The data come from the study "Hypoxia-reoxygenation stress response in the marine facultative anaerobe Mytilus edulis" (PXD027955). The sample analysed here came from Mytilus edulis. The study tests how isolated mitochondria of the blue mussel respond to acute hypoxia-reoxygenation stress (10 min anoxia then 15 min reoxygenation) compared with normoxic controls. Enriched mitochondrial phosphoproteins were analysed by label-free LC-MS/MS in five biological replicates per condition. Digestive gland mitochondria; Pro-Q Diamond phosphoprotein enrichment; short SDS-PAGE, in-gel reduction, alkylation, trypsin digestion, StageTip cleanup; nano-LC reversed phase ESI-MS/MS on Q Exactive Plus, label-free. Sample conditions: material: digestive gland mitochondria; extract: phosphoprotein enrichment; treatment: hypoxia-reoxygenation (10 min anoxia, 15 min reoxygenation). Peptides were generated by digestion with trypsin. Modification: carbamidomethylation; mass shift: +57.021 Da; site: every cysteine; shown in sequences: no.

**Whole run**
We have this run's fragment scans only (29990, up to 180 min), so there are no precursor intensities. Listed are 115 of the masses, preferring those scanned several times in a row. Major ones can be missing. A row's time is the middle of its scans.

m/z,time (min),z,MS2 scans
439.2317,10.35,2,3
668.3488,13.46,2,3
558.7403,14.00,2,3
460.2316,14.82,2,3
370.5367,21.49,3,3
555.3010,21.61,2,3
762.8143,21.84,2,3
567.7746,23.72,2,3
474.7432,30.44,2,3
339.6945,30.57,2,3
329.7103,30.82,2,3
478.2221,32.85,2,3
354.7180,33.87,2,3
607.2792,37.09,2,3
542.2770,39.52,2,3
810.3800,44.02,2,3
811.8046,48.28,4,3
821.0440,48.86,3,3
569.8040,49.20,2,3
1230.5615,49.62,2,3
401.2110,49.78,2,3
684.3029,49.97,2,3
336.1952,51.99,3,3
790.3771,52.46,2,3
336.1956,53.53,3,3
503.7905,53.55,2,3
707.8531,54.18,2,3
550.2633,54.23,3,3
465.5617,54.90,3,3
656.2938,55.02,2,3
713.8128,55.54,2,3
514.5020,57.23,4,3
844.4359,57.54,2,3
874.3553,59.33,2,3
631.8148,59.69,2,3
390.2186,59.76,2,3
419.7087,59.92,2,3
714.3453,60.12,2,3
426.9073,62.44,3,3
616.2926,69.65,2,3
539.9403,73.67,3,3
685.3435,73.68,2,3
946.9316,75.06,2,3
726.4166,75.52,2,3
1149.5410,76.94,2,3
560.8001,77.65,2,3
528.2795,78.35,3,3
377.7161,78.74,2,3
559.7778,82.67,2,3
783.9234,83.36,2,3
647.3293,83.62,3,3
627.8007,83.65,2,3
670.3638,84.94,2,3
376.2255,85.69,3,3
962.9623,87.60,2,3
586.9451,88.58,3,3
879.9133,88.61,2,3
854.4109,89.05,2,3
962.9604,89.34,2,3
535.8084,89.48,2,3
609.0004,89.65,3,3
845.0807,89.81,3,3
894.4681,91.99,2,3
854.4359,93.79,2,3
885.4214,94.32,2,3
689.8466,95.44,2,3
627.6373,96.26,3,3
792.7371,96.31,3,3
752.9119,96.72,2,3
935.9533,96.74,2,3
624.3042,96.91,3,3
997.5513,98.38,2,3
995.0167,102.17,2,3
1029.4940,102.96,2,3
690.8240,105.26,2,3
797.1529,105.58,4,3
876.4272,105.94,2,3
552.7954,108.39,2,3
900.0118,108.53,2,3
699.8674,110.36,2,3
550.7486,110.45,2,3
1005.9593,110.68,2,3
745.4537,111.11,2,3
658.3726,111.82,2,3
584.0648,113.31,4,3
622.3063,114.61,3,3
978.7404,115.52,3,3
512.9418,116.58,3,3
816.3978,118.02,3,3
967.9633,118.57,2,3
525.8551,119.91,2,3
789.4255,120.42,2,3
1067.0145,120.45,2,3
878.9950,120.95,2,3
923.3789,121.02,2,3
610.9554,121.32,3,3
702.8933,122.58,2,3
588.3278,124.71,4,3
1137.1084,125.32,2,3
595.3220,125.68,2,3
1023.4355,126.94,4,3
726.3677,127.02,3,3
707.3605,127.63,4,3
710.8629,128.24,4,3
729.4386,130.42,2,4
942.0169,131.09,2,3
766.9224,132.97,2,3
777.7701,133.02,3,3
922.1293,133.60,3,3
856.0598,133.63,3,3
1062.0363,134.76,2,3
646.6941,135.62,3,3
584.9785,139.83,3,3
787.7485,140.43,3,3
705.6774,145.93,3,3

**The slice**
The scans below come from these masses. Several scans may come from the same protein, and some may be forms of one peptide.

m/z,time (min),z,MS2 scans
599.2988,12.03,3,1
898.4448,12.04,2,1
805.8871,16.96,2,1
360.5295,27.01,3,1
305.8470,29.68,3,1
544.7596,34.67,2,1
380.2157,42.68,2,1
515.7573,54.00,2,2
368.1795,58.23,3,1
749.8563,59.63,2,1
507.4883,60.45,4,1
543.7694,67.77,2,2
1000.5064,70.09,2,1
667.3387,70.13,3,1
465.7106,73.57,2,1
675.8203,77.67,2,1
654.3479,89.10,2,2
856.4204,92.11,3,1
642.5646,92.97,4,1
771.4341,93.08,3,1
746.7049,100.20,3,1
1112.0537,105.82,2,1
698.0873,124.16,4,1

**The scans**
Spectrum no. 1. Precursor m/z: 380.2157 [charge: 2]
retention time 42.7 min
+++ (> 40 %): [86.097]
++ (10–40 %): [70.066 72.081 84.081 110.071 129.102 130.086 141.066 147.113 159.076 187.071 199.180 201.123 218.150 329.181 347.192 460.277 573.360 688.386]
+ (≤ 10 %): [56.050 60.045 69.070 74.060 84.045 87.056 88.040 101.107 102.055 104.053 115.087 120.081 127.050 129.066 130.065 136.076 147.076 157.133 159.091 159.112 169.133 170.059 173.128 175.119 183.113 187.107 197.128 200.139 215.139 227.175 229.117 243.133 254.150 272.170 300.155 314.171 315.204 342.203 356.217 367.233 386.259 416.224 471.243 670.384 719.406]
Matched peaks: [(147.113, "y1+ +K"), (218.150, "y2+ +A"), (347.192, "y3+ +E"), (460.277, "y4+ +L"), (573.360, "y5+ +L"), (688.386, "y6+ +D"), (187.071, "b2+ +AD"), (300.155, "b3+ +L"), (129.102, "y1-H2O+"), (130.086, "y1-NH3+"), (200.139, "y2-H2O+"), (201.123, "y2-NH3+"), (329.181, "y3-H2O+"), (159.076, "a2+"), (199.180, "internal LL-CO"), (215.139, "internal LE-CO"), (227.175, "internal LL"), (229.117, "internal DL"), (243.133, "internal LE"), (314.171, "internal LEA"), (342.203, "internal DLL"), (356.217, "internal LLE"), (471.243, "internal DLLE"), (84.045, "imm(E-H2O)"), (84.081, "imm(K-NH3)"), (86.097, "imm(L/I)"), (88.040, "imm(D)"), (101.107, "imm(K)"), (102.055, "imm(E)")]
Peptide: ADLLEAK
Confidence: good
Close rivals: -
From: Delta-1-pyrroline-5-carboxylate synthase (MEDL_37784, A0A8S3T1Z1)

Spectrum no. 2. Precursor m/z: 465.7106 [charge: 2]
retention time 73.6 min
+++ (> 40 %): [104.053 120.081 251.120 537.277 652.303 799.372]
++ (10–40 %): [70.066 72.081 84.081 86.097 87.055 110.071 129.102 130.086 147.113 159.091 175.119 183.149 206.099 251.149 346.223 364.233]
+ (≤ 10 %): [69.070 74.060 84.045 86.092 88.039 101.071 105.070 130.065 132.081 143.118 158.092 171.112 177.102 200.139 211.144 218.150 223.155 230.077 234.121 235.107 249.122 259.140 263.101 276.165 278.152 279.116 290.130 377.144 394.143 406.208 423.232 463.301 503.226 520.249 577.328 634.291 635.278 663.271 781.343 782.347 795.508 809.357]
Matched peaks: [(175.119, "y1+ +R"), (276.165, "y2+ +T"), (423.232, "y3+ +F"), (537.277, "y4+ +N"), (652.303, "y5+ +D"), (799.372, "y6+ +F"), (279.116, "b2+ +MF"), (394.143, "b3+ +D"), (158.092, "y1-NH3+"), (259.140, "y2-NH3+"), (406.208, "y3-NH3+"), (520.249, "y4-NH3+"), (634.291, "y5-H2O+"), (635.278, "y5-NH3+"), (782.347, "y6-NH3+"), (251.120, "a2+"), (230.077, "internal DN"), (235.107, "internal FD-CO"), (249.122, "internal FT"), (263.101, "internal FD"), (377.144, "internal FDN"), (74.060, "imm(T)"), (87.055, "imm(N)"), (88.039, "imm(D)"), (104.053, "imm(M)"), (120.081, "imm(F)")]
Peptide: MFDNFTR
Confidence: firm
Close rivals: -
From: CRYAB (MEDL_63267, A0A8S3VBZ7)

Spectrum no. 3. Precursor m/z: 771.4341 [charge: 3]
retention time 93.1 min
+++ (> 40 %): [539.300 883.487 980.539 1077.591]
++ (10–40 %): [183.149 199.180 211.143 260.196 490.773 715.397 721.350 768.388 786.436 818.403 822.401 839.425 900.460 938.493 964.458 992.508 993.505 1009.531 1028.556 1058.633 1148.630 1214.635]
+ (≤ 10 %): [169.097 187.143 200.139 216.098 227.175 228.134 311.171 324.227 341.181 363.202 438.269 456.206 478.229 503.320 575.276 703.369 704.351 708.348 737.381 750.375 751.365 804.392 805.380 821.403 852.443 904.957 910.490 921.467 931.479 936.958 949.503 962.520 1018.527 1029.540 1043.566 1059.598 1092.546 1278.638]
Matched peaks: [(260.196, "y2+ +LK"), (503.320, "y4+ +KD"), (715.397, "y6+ +PD"), (786.436, "y7+ +A"), (883.487, "y8+ +P"), (980.539, "y9+ +P"), (490.773, "y9++"), (1077.591, "y10+ +P"), (539.300, "y10++"), (1148.630, "y11+ +A"), (938.493, "y18++"), (1043.566, "y20++ +PI"), (227.175, "b2+ +II"), (324.227, "b3+ +P"), (962.520, "y9-H2O+"), (199.180, "a2+"), (169.097, "internal AP"), (183.149, "internal IP-CO"), (200.139, "internal LN-CO"), (211.143, "internal IP"), (216.098, "internal NT"), (228.134, "internal LN"), (341.181, "internal PDK"), (363.202, "internal APPP"), (438.269, "internal PILN"), (456.206, "internal PDKD"), (478.229, "internal PPAPD")]
Peptide: IIPILNTNDAVAPPPAPDKDLK
Confidence: firm
Close rivals: -
From: Delta-1-pyrroline-5-carboxylate synthase (MEDL_37784, A0A8S3T1Z1)

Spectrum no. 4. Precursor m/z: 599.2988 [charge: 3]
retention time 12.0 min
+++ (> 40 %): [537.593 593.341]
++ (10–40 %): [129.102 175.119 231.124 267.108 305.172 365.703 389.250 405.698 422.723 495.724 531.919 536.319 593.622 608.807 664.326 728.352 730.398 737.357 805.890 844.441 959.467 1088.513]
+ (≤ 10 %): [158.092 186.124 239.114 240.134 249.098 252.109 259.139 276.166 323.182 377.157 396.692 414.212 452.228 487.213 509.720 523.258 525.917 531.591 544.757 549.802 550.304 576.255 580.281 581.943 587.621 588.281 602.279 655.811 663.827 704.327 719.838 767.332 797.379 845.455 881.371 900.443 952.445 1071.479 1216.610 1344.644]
Matched peaks: [(175.119, "y1+ +R"), (276.166, "y2+ +T"), (389.250, "y3+ +I"), (536.319, "y4+ +F"), (593.341, "y5+ +G"), (730.398, "y6+ +H"), (365.703, "y6++"), (844.441, "y7+ +N"), (422.723, "y7++"), (959.467, "y8+ +D"), (1088.513, "y9+ +E"), (544.757, "y9++"), (1216.610, "y10+ +K"), (608.807, "y10++"), (737.357, "y12++ +EQ"), (805.890, "y13++ +H"), (537.593, "y13+++"), (186.124, "b2+ +GK"), (323.182, "b3+ +H"), (452.228, "b4+ +E"), (580.281, "b5+ +Q"), (952.445, "b8+ +KED"), (602.279, "b10++ +NH"), (704.327, "b12++ +GF"), (158.092, "y1-NH3+"), (259.139, "y2-NH3+"), (414.212, "y7-NH3++"), (1071.479, "y9-NH3+"), (663.827, "y11-H2O++"), (664.326, "y11-NH3++"), (728.352, "y12-H2O++"), (797.379, "y13-NH3++"), (305.172, "b3-H2O+"), (593.622, "precursor-NH3+++"), (239.114, "internal HE-CO"), (249.098, "internal HE-H2O"), (252.109, "internal NH"), (267.108, "internal HE"), (487.213, "internal KEDN"), (523.258, "internal KHEQ")]
Peptide: GKHEQKEDNHGFITR
Confidence: firm
Close rivals: -
From: CRYAB (MEDL_63267, A0A8S3VBZ7)

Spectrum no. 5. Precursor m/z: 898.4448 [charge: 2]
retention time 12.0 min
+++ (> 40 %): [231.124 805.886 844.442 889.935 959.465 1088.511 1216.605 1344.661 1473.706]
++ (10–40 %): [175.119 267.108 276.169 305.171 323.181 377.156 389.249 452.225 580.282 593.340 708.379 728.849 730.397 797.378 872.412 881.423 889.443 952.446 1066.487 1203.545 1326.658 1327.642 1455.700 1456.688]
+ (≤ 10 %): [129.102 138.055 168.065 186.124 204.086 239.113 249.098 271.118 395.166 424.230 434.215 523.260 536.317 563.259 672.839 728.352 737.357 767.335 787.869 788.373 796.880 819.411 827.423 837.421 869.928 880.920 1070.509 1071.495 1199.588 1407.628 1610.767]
Same neutral mass as scan 4, at another charge and at about the same time. The peaks in common include scan 4's y5+, y6+, y7+, y8+, y9+, y10+, y12++ and y13++.
Matched peaks: [(175.119, "y1+ +R"), (276.169, "y2+ +T"), (389.249, "y3+ +I"), (536.317, "y4+ +F"), (593.340, "y5+ +G"), (730.397, "y6+ +H"), (844.442, "y7+ +N"), (959.465, "y8+ +D"), (1088.511, "y9+ +E"), (1216.605, "y10+ +K"), (1344.661, "y11+ +Q"), (672.839, "y11++"), (1473.706, "y12+ +E"), (737.357, "y12++"), (1610.767, "y13+ +H"), (805.886, "y13++"), (869.928, "y14++ +K"), (186.124, "b2+ +GK"), (323.181, "b3+ +H"), (452.225, "b4+ +E"), (580.282, "b5+ +Q"), (708.379, "b6+ +K"), (837.421, "b7+ +E"), (952.446, "b8+ +D"), (1066.487, "b9+ +N"), (1203.545, "b10+ +H"), (1407.628, "b12+ +GF"), (827.423, "y7-NH3+"), (1070.509, "y9-H2O+"), (1071.495, "y9-NH3+"), (1199.588, "y10-NH3+"), (1326.658, "y11-H2O+"), (1327.642, "y11-NH3+"), (1455.700, "y12-H2O+"), (1456.688, "y12-NH3+"), (728.352, "y12-H2O++"), (728.849, "y12-NH3++"), (796.880, "y13-H2O++"), (797.378, "y13-NH3++"), (305.171, "b3-H2O+"), (434.215, "b4-H2O+"), (563.259, "b5-NH3+"), (819.411, "b7-H2O+"), (424.230, "a4+"), (889.443, "precursor-H2O++"), (889.935, "precursor-NH3++"), (239.113, "internal HE-CO"), (249.098, "internal HE-H2O"), (267.108, "internal HE"), (377.156, "internal HEQ-H2O"), (395.166, "internal HEQ"), (523.260, "internal KHEQ")]
Peptide: GKHEQKEDNHGFITR
Confidence: firm
Close rivals: -
From: CRYAB (MEDL_63267, A0A8S3VBZ7)

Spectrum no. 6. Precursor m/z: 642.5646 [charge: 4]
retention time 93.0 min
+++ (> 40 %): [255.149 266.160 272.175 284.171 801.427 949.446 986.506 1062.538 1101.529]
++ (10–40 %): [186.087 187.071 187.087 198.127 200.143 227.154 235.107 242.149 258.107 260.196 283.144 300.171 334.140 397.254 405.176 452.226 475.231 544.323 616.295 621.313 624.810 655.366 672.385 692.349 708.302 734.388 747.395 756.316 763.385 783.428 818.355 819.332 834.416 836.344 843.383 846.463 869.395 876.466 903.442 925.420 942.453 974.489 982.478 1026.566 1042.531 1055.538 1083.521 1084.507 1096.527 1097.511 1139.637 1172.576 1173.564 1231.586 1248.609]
Matched peaks: [(284.171, "y2+ +HK"), (397.254, "y3+ +I"), (544.323, "y4+ +F"), (672.385, "y5+ +Q"), (801.427, "y6+ +E"), (986.506, "y8+ +GQ"), (1101.529, "y9+ +D"), (1172.576, "y10+ +A"), (300.171, "b2+ +WL"), (1062.538, "b10+"), (1248.609, "b12+ +AD"), (624.810, "b12++"), (266.160, "y2-H2O+"), (655.366, "y5-NH3+"), (783.428, "y6-H2O+"), (1083.521, "y9-H2O+"), (1084.507, "y9-NH3+"), (903.442, "b8-NH3+"), (452.226, "b8-NH3++"), (974.489, "b9-NH3+"), (1231.586, "b12-NH3+"), (616.295, "b12-NH3++"), (272.175, "a2+"), (186.087, "internal QG"), (187.071, "internal AD"), (242.149, "internal LQ"), (258.107, "internal QE"), (334.140, "internal ADF"), (405.176, "internal EQF")]
Peptide: WLLQGHGQAAADFADGQEQFIHK
Confidence: firm
Close rivals: -
From: Delta-1-pyrroline-5-carboxylate synthase (MEDL_37784, A0A8S3T1Z1)

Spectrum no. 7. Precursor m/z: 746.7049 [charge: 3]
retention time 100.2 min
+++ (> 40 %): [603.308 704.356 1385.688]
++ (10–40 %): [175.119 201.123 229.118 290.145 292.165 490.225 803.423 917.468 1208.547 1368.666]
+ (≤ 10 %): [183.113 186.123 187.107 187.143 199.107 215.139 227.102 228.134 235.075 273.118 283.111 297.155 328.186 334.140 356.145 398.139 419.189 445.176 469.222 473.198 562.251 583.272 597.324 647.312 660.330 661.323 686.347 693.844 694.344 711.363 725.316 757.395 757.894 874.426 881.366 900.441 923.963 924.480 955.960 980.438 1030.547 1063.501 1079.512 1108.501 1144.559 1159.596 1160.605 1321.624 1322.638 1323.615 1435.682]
Matched peaks: [(175.119, "y1+ +R"), (290.145, "y2+ +D"), (419.189, "y3+ +E"), (490.225, "y4+ +A"), (603.308, "y5+ +I"), (704.356, "y6+ +T"), (803.423, "y7+ +V"), (917.468, "y8+ +N"), (1030.547, "y9+ +L"), (1159.596, "y10+ +E"), (1385.688, "y12+ +PE"), (757.395, "y13++ +K"), (955.960, "y16++ +SM(ox)Y"), (229.118, "b2+ +LD"), (328.186, "b3+ +V"), (562.251, "b5+ +SM(ox)"), (725.316, "b6+ +Y"), (1079.512, "b9+ +KPE"), (1208.547, "b10+ +E"), (1321.624, "b11+ +L"), (661.323, "b11++"), (1435.682, "b12+ +N"), (273.118, "y2-NH3+"), (473.198, "y4-NH3+"), (686.347, "y6-H2O+"), (900.441, "y8-NH3+"), (1368.666, "y12-NH3+"), (923.963, "y16-CH4SO++"), (201.123, "a2+"), (187.107, "internal VS"), (187.143, "internal TI-CO"), (199.107, "internal PE-CO"), (215.139, "internal TI"), (227.102, "internal PE"), (228.134, "internal LN"), (235.075, "internal SM(ox)"), (292.165, "internal YK"), (334.140, "internal VSM(ox)"), (356.145, "internal PEE"), (398.139, "internal SM(ox)Y"), (583.272, "internal PEELN"), (757.894, "y13++ iso1"), (1160.605, "y10+ iso1"), (1322.638, "b11+ iso1")]
Peptide: LDVSM(ox)YKPEELNVTIAEDR
Confidence: firm
Close rivals: -
From: CRYAB (MEDL_63267, A0A8S3VBZ7)

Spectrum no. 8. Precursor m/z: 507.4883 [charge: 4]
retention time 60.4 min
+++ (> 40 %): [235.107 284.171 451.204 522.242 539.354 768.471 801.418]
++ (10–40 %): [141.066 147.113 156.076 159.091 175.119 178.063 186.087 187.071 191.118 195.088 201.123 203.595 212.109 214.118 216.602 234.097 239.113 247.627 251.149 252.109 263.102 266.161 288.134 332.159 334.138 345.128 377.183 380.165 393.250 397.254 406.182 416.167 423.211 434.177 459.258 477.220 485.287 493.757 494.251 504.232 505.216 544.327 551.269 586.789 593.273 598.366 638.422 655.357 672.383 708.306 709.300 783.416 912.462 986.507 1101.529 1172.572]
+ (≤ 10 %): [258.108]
Relative to scan 6, this peptide measures about 540.31 Da lighter. The peaks in common include scan 6's y2+, y3+, y4+, y5+, y6+, y8+, y9+ and y10+. Moved by the same mass: that scan's b10+ to 522.242 (b6+ here), b12+ to 708.306 (b8+ here).
Matched peaks: [(147.113, "y1+ +K"), (284.171, "y2+ +H"), (397.254, "y3+ +I"), (544.327, "y4+ +F"), (672.383, "y5+ +Q"), (801.418, "y6+ +E"), (986.507, "y8+ +GQ"), (493.757, "y8++"), (1101.529, "y9+ +D"), (551.269, "y9++"), (1172.572, "y10+ +A"), (586.789, "y10++"), (195.088, "b2+ +GH"), (252.109, "b3+ +G"), (380.165, "b4+ +Q"), (451.204, "b5+ +A"), (522.242, "b6+ +A"), (593.273, "b7+ +A"), (708.306, "b8+ +D"), (266.161, "y2-H2O+"), (655.357, "y5-NH3+"), (783.416, "y6-H2O+"), (912.462, "y7-NH3+"), (234.097, "b3-H2O+"), (434.177, "b5-NH3+"), (504.232, "b6-H2O+"), (505.216, "b6-NH3+"), (423.211, "a5+"), (186.087, "internal GQ"), (187.071, "internal AD"), (214.118, "internal AAA"), (235.107, "internal DF-CO"), (251.149, "internal IH"), (258.108, "internal QE"), (263.102, "internal DF"), (334.138, "internal ADF")]
Peptide: GHGQAAADFADGQEQFIHK
Confidence: firm
Close rivals: -
From: Delta-1-pyrroline-5-carboxylate synthase (MEDL_37784, A0A8S3T1Z1)

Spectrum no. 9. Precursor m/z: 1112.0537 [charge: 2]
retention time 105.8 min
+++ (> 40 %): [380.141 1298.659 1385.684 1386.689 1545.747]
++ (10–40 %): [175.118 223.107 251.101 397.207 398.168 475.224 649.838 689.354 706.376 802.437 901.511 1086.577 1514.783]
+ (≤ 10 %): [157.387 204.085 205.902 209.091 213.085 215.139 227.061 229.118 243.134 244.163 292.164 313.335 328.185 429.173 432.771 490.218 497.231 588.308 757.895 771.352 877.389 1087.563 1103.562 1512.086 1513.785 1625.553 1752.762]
Matched peaks: [(175.118, "y1+ +R"), (490.218, "y4+ +AED"), (1385.684, "y12+"), (1513.785, "y13+ +K"), (229.118, "b2+ +LD"), (328.185, "b3+ +V"), (397.207, "b4-H2O+"), (1386.689, "y12+ iso1"), (1514.783, "y13+ iso1")]
Peptide: LDVSMYKPEELNVTIAEDR via the M+1 peak
Confidence: good
Close rivals: -
From: CRYAB (MEDL_63267, A0A8S3VBZ7)

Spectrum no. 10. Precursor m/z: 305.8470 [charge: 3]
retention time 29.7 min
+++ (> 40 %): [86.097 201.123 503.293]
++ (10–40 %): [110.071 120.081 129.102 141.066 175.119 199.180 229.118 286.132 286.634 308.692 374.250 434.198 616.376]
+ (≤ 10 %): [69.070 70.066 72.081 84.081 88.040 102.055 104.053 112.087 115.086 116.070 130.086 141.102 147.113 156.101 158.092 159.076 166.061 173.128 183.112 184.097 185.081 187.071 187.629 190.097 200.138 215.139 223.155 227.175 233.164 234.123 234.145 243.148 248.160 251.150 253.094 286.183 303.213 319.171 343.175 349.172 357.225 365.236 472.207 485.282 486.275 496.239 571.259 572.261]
Relative to scan 1, the neutral mass is about 156.10 Da heavier. The peaks in common include scan 1's b2+. Shifted by that mass: scan 1's y1+ to 303.213 (y2+ here), y2+ to 374.250 (y3+ here), y3+ to 503.293 (y4+ here), y4+ to 616.376 (y5+ here).
Matched peaks: [(175.119, "y1+ +R"), (303.213, "y2+ +K"), (374.250, "y3+ +A"), (187.629, "y3++"), (503.293, "y4+ +E"), (616.376, "y5+ +L"), (308.692, "y5++"), (365.236, "y6++ +L"), (187.071, "b2+ +AD"), (158.092, "y1-NH3+"), (357.225, "y3-NH3+"), (485.282, "y4-H2O+"), (243.148, "y4-H2O++"), (159.076, "a2+"), (199.180, "internal LL-CO"), (200.138, "internal AK"), (201.123, "internal DL-CO"), (227.175, "internal LL"), (229.118, "internal DL"), (84.081, "imm(K-NH3)"), (86.097, "imm(L/I)"), (88.040, "imm(D)"), (102.055, "imm(E)"), (112.087, "imm(R-NH3)")]
Peptide: ADLLEAKR
Confidence: firm
Close rivals: -
From: Delta-1-pyrroline-5-carboxylate synthase (MEDL_37784, A0A8S3T1Z1)

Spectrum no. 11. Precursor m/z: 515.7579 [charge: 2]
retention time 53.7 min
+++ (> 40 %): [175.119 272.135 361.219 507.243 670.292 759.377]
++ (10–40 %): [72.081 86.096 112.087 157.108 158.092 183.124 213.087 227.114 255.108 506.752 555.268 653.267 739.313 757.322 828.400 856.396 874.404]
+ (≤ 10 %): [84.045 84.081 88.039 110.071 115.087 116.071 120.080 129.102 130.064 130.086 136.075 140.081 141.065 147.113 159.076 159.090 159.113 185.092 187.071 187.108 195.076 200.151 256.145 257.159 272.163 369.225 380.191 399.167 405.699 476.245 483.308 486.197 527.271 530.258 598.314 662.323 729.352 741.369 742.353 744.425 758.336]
Matched peaks: [(175.119, "y1+ +R"), (361.219, "y3+ +SV"), (476.245, "y4+ +D"), (662.323, "y5+ +W"), (759.377, "y6+ +P"), (380.191, "y6++"), (874.404, "y7+ +D"), (272.135, "b2+ +RD"), (555.268, "b4+ +PW"), (670.292, "b5+ +D"), (757.322, "b6+ +S"), (856.396, "b7+ +V"), (157.108, "y1-H2O+"), (158.092, "y1-NH3+"), (257.159, "y2-NH3+"), (741.369, "y6-H2O+"), (742.353, "y6-NH3+"), (255.108, "b2-NH3+"), (653.267, "b5-NH3+"), (739.313, "b6-H2O+"), (527.271, "a4+"), (828.400, "a7+"), (506.752, "precursor-H2O++"), (507.243, "precursor-NH3++"), (159.113, "internal SV-CO"), (185.092, "internal DP-CO"), (187.108, "internal SV"), (213.087, "internal DP"), (399.167, "internal DPW"), (486.197, "internal PWDS"), (72.081, "imm(V)"), (88.039, "imm(D)"), (112.087, "imm(R-NH3)"), (159.090, "imm(W)")]
Peptide: RDPWDSVR
Confidence: firm
Close rivals: -
From: CRYAB (MEDL_63267, A0A8S3VBZ7)

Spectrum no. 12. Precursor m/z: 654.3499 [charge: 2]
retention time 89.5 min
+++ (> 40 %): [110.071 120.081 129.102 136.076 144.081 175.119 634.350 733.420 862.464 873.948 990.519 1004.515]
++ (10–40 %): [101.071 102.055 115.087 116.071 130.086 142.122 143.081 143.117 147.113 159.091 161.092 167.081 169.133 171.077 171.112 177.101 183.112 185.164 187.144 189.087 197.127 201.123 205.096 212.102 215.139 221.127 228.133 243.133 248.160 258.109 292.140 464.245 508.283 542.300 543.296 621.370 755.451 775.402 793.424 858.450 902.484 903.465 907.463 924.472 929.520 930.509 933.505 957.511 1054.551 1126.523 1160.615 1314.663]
Matched peaks: [(175.119, "y1+ +R"), (464.245, "y4+ +STT"), (634.350, "y6+ +GI"), (733.420, "y7+ +V"), (862.464, "y8+ +E"), (933.505, "y9+ +A"), (990.519, "y10+ +G"), (1160.615, "y12+ +GL"), (205.096, "b2+ +FG"), (543.296, "y11-H2O++"), (177.101, "a2+"), (228.133, "internal GLG"), (258.109, "internal GAE"), (102.055, "imm(E)"), (120.081, "imm(F)")]
Peptide: FGLGAEVGISTTR
Confidence: firm
Close rivals: -
From: Delta-1-pyrroline-5-carboxylate synthase (MEDL_37784, A0A8S3T1Z1)

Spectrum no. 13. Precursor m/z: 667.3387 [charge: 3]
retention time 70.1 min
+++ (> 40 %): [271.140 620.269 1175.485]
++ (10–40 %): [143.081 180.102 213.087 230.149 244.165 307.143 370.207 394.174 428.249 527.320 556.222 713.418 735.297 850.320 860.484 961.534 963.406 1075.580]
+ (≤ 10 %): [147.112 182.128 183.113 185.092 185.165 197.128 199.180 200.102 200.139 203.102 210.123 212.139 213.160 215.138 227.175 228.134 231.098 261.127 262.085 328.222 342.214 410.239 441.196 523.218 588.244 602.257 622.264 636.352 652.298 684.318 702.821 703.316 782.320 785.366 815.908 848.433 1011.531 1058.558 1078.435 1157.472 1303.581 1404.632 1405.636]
Matched peaks: [(147.112, "y1+ +K"), (307.143, "y2+ +C"), (394.174, "y3+ +S"), (523.218, "y4+ +E"), (620.269, "y5+ +P"), (735.297, "y6+ +D"), (850.320, "y7+ +D"), (963.406, "y8+ +I"), (1078.435, "y9+ +D"), (1175.485, "y10+ +P"), (588.244, "y10++"), (1303.581, "y11+ +K"), (652.298, "y11++"), (1404.632, "y12+ +T"), (702.821, "y12++"), (815.908, "y14++ +LI"), (143.081, "b2+ +AA"), (271.140, "b3+ +Q"), (370.207, "b4+ +V"), (602.257, "y5-H2O+"), (1157.472, "y10-H2O+"), (342.214, "a4+"), (185.092, "internal PD-CO"), (185.165, "internal VL-CO"), (197.128, "internal IT-H2O"), (199.180, "internal LI-CO"), (200.102, "internal AQ"), (200.139, "internal QV-CO"), (212.139, "internal TK-H2O"), (213.087, "internal PD"), (213.160, "internal VL"), (215.138, "internal IT"), (227.175, "internal LI"), (228.134, "internal QV"), (230.149, "internal TK"), (328.222, "internal LIT"), (441.196, "internal PDID"), (556.222, "internal PDIDD"), (1405.636, "y12+ iso1")]
Peptide: AAQVLITKPDIDDPESCK
Confidence: firm
Close rivals: -
From: Delta-1-pyrroline-5-carboxylate synthase (MEDL_37784, A0A8S3T1Z1)

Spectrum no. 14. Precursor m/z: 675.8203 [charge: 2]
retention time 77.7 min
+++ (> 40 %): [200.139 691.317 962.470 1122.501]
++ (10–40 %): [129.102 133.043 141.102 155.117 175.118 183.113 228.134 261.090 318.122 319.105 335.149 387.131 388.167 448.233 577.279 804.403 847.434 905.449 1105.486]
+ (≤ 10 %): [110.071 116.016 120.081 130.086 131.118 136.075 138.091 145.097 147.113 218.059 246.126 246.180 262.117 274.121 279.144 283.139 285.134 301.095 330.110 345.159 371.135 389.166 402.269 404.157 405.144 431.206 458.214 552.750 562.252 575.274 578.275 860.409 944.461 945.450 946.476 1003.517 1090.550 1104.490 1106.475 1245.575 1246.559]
Matched peaks: [(175.118, "y1+ +R"), (335.149, "y2+ +C"), (448.233, "y3+ +L"), (577.279, "y4+ +E"), (691.317, "y5+ +N"), (804.403, "y6+ +L"), (905.449, "y7+ +T"), (962.470, "y8+ +G"), (1122.501, "y9+ +C"), (228.134, "b2+ +NL"), (388.167, "b3+ +C"), (318.122, "y2-NH3+"), (431.206, "y3-NH3+"), (944.461, "y8-H2O+"), (945.450, "y8-NH3+"), (1104.490, "y9-H2O+"), (552.750, "y9-H2O++"), (371.135, "b3-NH3+"), (200.139, "a2+"), (218.059, "internal CG"), (246.126, "internal LC-CO"), (274.121, "internal LC"), (301.095, "internal CGT-H2O"), (319.105, "internal CGT"), (133.043, "imm(C(cam))"), (1105.486, "y9-H2O+ iso1")]
Peptide: NLCGTLNELCR via the M+1 peak
Confidence: firm
Close rivals: -
From: Delta-1-pyrroline-5-carboxylate synthase (MEDL_37784, A0A8S3T1Z1)

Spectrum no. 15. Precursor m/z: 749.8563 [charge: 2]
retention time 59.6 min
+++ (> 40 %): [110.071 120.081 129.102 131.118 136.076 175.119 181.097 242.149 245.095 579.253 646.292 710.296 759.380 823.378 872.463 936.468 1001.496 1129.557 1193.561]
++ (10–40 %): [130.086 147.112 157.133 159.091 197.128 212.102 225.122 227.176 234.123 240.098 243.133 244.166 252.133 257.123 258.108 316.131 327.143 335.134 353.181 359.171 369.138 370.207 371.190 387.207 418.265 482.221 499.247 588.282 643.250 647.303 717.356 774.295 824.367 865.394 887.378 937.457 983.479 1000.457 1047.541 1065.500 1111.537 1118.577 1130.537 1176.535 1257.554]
Matched peaks: [(175.119, "y1+ +R"), (643.250, "y5+"), (774.295, "y6+ +M"), (887.378, "y7+ +I"), (1000.457, "y8+ +I"), (1257.554, "y10+ +QE"), (242.149, "b2+ +LQ"), (370.207, "b3+ +Q"), (499.247, "b4+ +E"), (579.253, "y5-CH4SO+"), (710.296, "y6-CH4SO+"), (823.378, "y7-CH4SO+"), (1065.500, "y9-CH4SO+"), (1193.561, "y10-CH4SO+"), (225.122, "b2-NH3+"), (353.181, "b3-NH3+"), (482.221, "b4-NH3+")]
Peptide: LQQEIIMSM(ox)SM(ox)R
Confidence: good
Close rivals: -
From: Delta-1-pyrroline-5-carboxylate synthase (MEDL_37784, A0A8S3T1Z1)

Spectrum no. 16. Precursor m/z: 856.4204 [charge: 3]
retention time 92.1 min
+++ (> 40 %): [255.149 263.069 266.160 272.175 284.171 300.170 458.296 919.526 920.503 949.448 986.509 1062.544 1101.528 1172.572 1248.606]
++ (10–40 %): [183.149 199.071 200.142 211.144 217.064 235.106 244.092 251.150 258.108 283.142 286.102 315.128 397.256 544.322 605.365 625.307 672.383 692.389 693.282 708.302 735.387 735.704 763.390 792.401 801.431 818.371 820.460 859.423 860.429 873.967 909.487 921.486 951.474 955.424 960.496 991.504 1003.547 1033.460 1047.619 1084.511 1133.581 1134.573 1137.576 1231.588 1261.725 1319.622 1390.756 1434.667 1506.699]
The same neutral mass as scan 6, in a different charge state. Recurring here: scan 6's y2+, y3+, y4+, y5+, y6+, y8+, y9+ and y10+.
Matched peaks: [(284.171, "y2+ +HK"), (397.256, "y3+ +I"), (544.322, "y4+ +F"), (672.383, "y5+ +Q"), (801.431, "y6+ +E"), (986.509, "y8+ +GQ"), (1101.528, "y9+ +D"), (1172.572, "y10+ +A"), (1319.622, "y11+ +F"), (1434.667, "y12+ +D"), (300.170, "b2+ +WL"), (735.387, "b6+"), (792.401, "b7+ +G"), (991.504, "b9+ +QA"), (1062.544, "b10+ +A"), (1133.581, "b11+ +A"), (1248.606, "b12+ +D"), (266.160, "y2-H2O+"), (1084.511, "y9-NH3+"), (1231.588, "b12-NH3+"), (272.175, "a2+"), (244.092, "internal ADG"), (251.150, "internal IH"), (258.108, "internal QE"), (315.128, "internal GQE")]
Peptide: WLLQGHGQAAADFADGQEQFIHK
Confidence: firm
Close rivals: -
From: Delta-1-pyrroline-5-carboxylate synthase (MEDL_37784, A0A8S3T1Z1)

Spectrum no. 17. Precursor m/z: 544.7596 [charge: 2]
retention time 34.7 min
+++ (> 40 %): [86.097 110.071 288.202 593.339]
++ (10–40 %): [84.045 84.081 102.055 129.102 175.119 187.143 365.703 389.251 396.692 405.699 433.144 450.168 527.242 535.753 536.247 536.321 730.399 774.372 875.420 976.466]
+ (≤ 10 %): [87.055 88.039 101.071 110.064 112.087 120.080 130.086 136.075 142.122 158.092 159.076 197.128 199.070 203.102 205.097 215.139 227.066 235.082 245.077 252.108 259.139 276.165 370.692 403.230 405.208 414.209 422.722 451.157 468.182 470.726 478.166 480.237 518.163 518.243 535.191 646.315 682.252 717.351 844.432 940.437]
Against scan 4, the neutral mass is about 707.37 Da lighter. The peaks in common include that scan's y2+, y3+, y4+, y5+, y6+, y6++, y7+ and y7++. Moved by the same mass: scan 4's b8+ to 245.077 (b2+ here).
Matched peaks: [(175.119, "y1+ +R"), (276.165, "y2+ +T"), (389.251, "y3+ +I"), (536.321, "y4+ +F"), (593.339, "y5+ +G"), (730.399, "y6+ +H"), (365.703, "y6++"), (844.432, "y7+ +N"), (422.722, "y7++"), (480.237, "y8++ +D"), (245.077, "b2+ +ED"), (158.092, "y1-NH3+"), (259.139, "y2-NH3+"), (414.209, "y7-NH3++"), (227.066, "b2-H2O+"), (478.166, "b4-H2O+"), (535.191, "b5-H2O+"), (682.252, "b6-H2O+"), (102.055, "a1+"), (535.753, "precursor-H2O++"), (536.247, "precursor-NH3++"), (205.097, "internal GF"), (252.108, "internal NH"), (84.045, "imm(E-H2O)"), (86.097, "imm(L/I)"), (87.055, "imm(N)"), (88.039, "imm(D)"), (110.071, "imm(H)"), (112.087, "imm(R-NH3)"), (120.080, "imm(F)")]
Peptide: EDNHGFITR
Confidence: firm
Close rivals: -
From: CRYAB (MEDL_63267, A0A8S3VBZ7)
Apparently also in the isolation window: ITTGAQDDLR (2+), giving b2+ 215.139, y2+ 288.202, y3+ 403.230, y5+ 646.315, y6+ 717.351, y7+ 774.372, y8+ 875.420, y9+ 976.466

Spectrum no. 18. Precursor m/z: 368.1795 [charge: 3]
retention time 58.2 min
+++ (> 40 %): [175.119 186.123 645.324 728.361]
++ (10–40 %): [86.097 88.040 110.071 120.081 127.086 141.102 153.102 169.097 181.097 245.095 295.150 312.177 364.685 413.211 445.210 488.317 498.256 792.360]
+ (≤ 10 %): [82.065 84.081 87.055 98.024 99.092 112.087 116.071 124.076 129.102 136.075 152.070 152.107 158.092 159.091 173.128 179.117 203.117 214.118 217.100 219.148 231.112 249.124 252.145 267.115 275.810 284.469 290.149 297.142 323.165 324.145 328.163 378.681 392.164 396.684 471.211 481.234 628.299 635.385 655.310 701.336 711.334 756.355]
Matched peaks: [(175.119, "y1+ +R"), (312.177, "y2+ +H"), (498.256, "y3+ +W"), (645.324, "y4+ +F"), (323.165, "y4++"), (792.360, "y5+ +M(ox)"), (396.684, "y5++"), (445.210, "y6++ +P"), (297.142, "y6+++"), (214.118, "b2+ +NV"), (158.092, "y1-NH3+"), (295.150, "y2-NH3+"), (481.234, "y3-NH3+"), (628.299, "y4-NH3+"), (728.361, "y5-CH4SO+"), (364.685, "y5-CH4SO++"), (413.211, "y6-CH4SO++"), (87.055, "a1+"), (186.123, "a2+"), (217.100, "internal PM(ox)-CO"), (245.095, "internal PM(ox)"), (324.145, "internal WH"), (392.164, "internal PM(ox)F"), (471.211, "internal FWH"), (110.071, "imm(H)"), (112.087, "imm(R-NH3)"), (120.081, "imm(F)"), (159.091, "imm(W)")]
Peptide: NVPM(ox)FWHR
Confidence: firm
Close rivals: -
From: CRYAB (MEDL_63267, A0A8S3VBZ7)

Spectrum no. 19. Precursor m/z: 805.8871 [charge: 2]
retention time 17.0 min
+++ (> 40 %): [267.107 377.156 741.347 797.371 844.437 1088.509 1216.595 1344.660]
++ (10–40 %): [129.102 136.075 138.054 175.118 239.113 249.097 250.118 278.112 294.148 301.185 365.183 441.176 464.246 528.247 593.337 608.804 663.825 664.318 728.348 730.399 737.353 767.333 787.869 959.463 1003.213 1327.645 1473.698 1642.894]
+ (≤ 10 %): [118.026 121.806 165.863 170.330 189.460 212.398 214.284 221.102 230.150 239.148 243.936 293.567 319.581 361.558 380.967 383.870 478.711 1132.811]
Against scan 4, this peptide measures about 185.11 Da lighter. Shared peaks include that scan's y5+, y6+, y7+, y8+, y9+, y10+, y10++ and y12++. Shifted by that mass: scan 4's b4+ to 267.107 (b2+ here), b8+ to 767.333 (b6+ here).
Matched peaks: [(175.118, "y1+ +R"), (593.337, "y5+"), (730.399, "y6+ +H"), (844.437, "y7+ +N"), (959.463, "y8+ +D"), (1088.509, "y9+ +E"), (1216.595, "y10+ +K"), (608.804, "y10++"), (1344.660, "y11+ +Q"), (1473.698, "y12+ +E"), (737.353, "y12++"), (267.107, "b2+ +HE"), (767.333, "b6+"), (663.825, "y11-H2O++"), (664.318, "y11-NH3++"), (728.348, "y12-H2O++"), (249.097, "b2-H2O+"), (377.156, "b3-H2O+"), (239.113, "a2+"), (797.371, "precursor-NH3++")]
Peptide: HEQKEDNHGFITR
Confidence: firm
Close rivals: -
From: CRYAB (MEDL_63267, A0A8S3VBZ7)

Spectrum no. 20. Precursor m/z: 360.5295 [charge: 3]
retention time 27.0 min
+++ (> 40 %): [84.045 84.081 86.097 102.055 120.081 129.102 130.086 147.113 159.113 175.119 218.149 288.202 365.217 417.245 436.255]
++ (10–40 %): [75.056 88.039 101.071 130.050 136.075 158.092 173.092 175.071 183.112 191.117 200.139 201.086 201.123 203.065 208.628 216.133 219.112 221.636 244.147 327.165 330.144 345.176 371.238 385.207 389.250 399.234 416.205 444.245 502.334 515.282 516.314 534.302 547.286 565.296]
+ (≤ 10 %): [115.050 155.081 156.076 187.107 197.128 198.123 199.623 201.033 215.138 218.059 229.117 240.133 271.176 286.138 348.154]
Matched peaks: [(147.113, "y1+ +K"), (218.149, "y2+ +A"), (365.217, "y3+ +F"), (183.112, "y3++"), (436.255, "y4+ +A"), (565.296, "y5+ +E"), (216.133, "b2+ +SK"), (345.176, "b3+ +E"), (173.092, "b3++"), (444.245, "b4+ +V"), (515.282, "b5+ +A"), (129.102, "y1-H2O+"), (130.086, "y1-NH3+"), (200.139, "y2-H2O+"), (201.123, "y2-NH3+"), (547.286, "y5-H2O+"), (198.123, "b2-H2O+"), (327.165, "b3-H2O+"), (330.144, "internal EAF-H2O"), (348.154, "internal EAF"), (84.045, "imm(E-H2O)"), (84.081, "imm(K-NH3)"), (102.055, "imm(E)"), (120.081, "imm(F)")]
Peptide: SKEVAEAFAK
Confidence: firm
Close rivals: -
From: CRYAB (MEDL_63267, A0A8S3VBZ7)

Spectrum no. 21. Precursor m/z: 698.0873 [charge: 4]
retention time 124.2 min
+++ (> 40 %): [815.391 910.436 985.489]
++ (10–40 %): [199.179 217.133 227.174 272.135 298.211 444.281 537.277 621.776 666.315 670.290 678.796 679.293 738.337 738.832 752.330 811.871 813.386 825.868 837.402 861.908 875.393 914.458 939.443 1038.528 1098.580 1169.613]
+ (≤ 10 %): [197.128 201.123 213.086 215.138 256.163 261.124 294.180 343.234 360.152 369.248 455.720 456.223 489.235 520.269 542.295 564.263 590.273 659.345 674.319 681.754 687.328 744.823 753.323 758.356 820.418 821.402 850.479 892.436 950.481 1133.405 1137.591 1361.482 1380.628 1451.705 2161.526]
Matched peaks: [(537.277, "y4+"), (666.315, "y5+ +E"), (813.386, "y6+ +F"), (910.436, "y7+ +P"), (455.720, "y7++"), (1038.528, "y8+ +K"), (1137.591, "y9+ +V"), (272.135, "b2+ +RD"), (670.290, "b5+ +PWD"), (564.263, "b9++"), (621.776, "b10++ +D"), (678.796, "b11++ +N"), (752.330, "b12++ +F"), (825.868, "b13++ +F"), (875.393, "b14++ +V"), (939.443, "b15++ +K"), (892.436, "y7-H2O+"), (456.223, "y7++ iso1"), (679.293, "b11++ iso1")]
Peptide: RDPWDSVRN(deam)DNFFVKPFESQFR via the M+2 peak
Confidence: good
Close rivals: -
From: CRYAB (MEDL_63267, A0A8S3VBZ7)

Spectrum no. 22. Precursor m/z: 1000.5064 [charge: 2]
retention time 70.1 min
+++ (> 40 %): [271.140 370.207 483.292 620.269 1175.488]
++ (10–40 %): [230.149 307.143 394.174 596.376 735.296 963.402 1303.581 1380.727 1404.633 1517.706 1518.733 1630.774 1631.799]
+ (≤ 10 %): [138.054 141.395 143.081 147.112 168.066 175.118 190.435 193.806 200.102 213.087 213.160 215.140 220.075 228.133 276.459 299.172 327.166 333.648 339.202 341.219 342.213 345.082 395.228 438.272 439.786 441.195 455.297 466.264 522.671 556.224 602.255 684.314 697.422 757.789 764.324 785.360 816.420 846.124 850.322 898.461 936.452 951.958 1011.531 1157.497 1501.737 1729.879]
The same neutral mass as scan 13, at another charge and at about the same time. Recurring here: that scan's y3+, y5+, y6+, y7+, y8+, y10+, y11+ and y12+.
Matched peaks: [(147.112, "y1+ +K"), (307.143, "y2+ +C"), (394.174, "y3+ +S"), (620.269, "y5+ +PE"), (735.296, "y6+ +D"), (850.322, "y7+ +D"), (963.402, "y8+ +I"), (1175.488, "y10+ +PD"), (1303.581, "y11+ +K"), (1404.633, "y12+ +T"), (1517.706, "y13+ +I"), (143.081, "b2+ +AA"), (271.140, "b3+ +Q"), (370.207, "b4+ +V"), (483.292, "b5+ +L"), (596.376, "b6+ +I"), (697.422, "b7+ +T"), (1380.727, "b13+"), (602.255, "y5-H2O+"), (466.264, "b5-NH3+"), (342.213, "a4+"), (455.297, "a5+"), (200.102, "internal AQ"), (213.087, "internal PD"), (213.160, "internal VL"), (215.140, "internal IT"), (228.133, "internal QV"), (230.149, "internal TK"), (299.172, "internal AQV"), (341.219, "internal QVL"), (441.195, "internal PDID"), (556.224, "internal PDIDD")]
Peptide: AAQVLITKPDIDDPESCK
Confidence: firm
Close rivals: -
From: Delta-1-pyrroline-5-carboxylate synthase (MEDL_37784, A0A8S3T1Z1)

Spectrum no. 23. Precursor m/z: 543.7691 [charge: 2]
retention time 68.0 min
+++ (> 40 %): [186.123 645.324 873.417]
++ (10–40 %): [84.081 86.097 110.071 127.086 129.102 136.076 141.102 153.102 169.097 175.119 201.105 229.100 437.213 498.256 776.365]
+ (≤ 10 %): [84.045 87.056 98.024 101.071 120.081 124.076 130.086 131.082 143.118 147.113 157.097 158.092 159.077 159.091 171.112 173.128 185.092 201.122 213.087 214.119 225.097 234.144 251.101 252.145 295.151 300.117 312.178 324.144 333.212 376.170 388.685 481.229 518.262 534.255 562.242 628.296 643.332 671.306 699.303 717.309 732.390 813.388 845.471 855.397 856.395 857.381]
Against scan 18, the neutral mass is about 15.99 Da lighter. Shared peaks include scan 18's b2+, y1+, y2+, y3+ and y4+. Shifted by that mass, divided by the ion's charge: that scan's y5+ to 776.365, y5++ to 388.685, y6++ to 437.213.
Matched peaks: [(175.119, "y1+ +R"), (312.178, "y2+ +H"), (498.256, "y3+ +W"), (645.324, "y4+ +F"), (776.365, "y5+ +M"), (388.685, "y5++"), (873.417, "y6+ +P"), (437.213, "y6++"), (214.119, "b2+ +NV"), (158.092, "y1-NH3+"), (295.151, "y2-NH3+"), (481.229, "y3-NH3+"), (628.296, "y4-NH3+"), (856.395, "y6-NH3+"), (87.056, "a1+"), (186.123, "a2+"), (201.105, "internal PM-CO"), (229.100, "internal PM"), (324.144, "internal WH"), (376.170, "internal PMF"), (699.303, "internal PMFWH"), (110.071, "imm(H)"), (120.081, "imm(F)"), (159.091, "imm(W)")]
Peptide: NVPMFWHR
Confidence: firm
Close rivals: -
From: CRYAB (MEDL_63267, A0A8S3VBZ7)

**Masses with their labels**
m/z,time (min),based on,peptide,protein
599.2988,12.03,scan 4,GKHEQKEDNHGFITR,CRYAB (A0A8S3VBZ7)
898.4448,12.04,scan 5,GKHEQKEDNHGFITR,CRYAB (A0A8S3VBZ7)
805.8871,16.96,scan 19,HEQKEDNHGFITR,CRYAB (A0A8S3VBZ7)
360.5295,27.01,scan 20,SKEVAEAFAK,CRYAB (A0A8S3VBZ7)
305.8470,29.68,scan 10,ADLLEAKR,Delta-1-pyrroline-5-carboxylate synthase (A0A8S3T1Z1)
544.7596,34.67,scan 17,EDNHGFITR,CRYAB (A0A8S3VBZ7)
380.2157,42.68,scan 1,ADLLEAK,Delta-1-pyrroline-5-carboxylate synthase (A0A8S3T1Z1)
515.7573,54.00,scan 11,RDPWDSVR,CRYAB (A0A8S3VBZ7)
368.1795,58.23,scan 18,NVPM(ox)FWHR,CRYAB (A0A8S3VBZ7)
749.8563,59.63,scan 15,LQQEIIMSM(ox)SM(ox)R,Delta-1-pyrroline-5-carboxylate synthase (A0A8S3T1Z1)
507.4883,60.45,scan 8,GHGQAAADFADGQEQFIHK,Delta-1-pyrroline-5-carboxylate synthase (A0A8S3T1Z1)
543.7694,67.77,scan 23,NVPMFWHR,CRYAB (A0A8S3VBZ7)
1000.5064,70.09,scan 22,AAQVLITKPDIDDPESCK,Delta-1-pyrroline-5-carboxylate synthase (A0A8S3T1Z1)
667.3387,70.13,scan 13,AAQVLITKPDIDDPESCK,Delta-1-pyrroline-5-carboxylate synthase (A0A8S3T1Z1)
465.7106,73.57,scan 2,MFDNFTR,CRYAB (A0A8S3VBZ7)
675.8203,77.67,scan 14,NLCGTLNELCR via the M+1 peak,Delta-1-pyrroline-5-carboxylate synthase (A0A8S3T1Z1)
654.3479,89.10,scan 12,FGLGAEVGISTTR,Delta-1-pyrroline-5-carboxylate synthase (A0A8S3T1Z1)
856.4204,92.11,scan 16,WLLQGHGQAAADFADGQEQFIHK,Delta-1-pyrroline-5-carboxylate synthase (A0A8S3T1Z1)
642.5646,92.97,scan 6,WLLQGHGQAAADFADGQEQFIHK,Delta-1-pyrroline-5-carboxylate synthase (A0A8S3T1Z1)
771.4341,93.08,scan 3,IIPILNTNDAVAPPPAPDKDLK,Delta-1-pyrroline-5-carboxylate synthase (A0A8S3T1Z1)
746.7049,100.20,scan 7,LDVSM(ox)YKPEELNVTIAEDR,CRYAB (A0A8S3VBZ7)
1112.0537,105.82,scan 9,LDVSMYKPEELNVTIAEDR via the M+1 peak,CRYAB (A0A8S3VBZ7)
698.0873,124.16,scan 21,RDPWDSVRN(deam)DNFFVKPFESQFR via the M+2 peak,CRYAB (A0A8S3VBZ7)

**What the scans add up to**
- Scans 1, 3, 6, 8, 10, 12, 13, 14, 15, 16 and 22: 9 peptides of Delta-1-pyrroline-5-carboxylate synthase (MEDL_37784, A0A8S3T1Z1). These scans cover residues 90-97, 152-163, 206-234, 237-258, 630-642 and 659-681 of its 705 residues.
- Scans 2, 4, 5, 7, 9, 11, 17, 18, 19, 20, 21 and 23: 9 peptides of CRYAB (MEDL_63267, A0A8S3VBZ7). These scans cover residues 26-55, 60-66, 77-86, 103-121 and 126-140 of its 208 residues.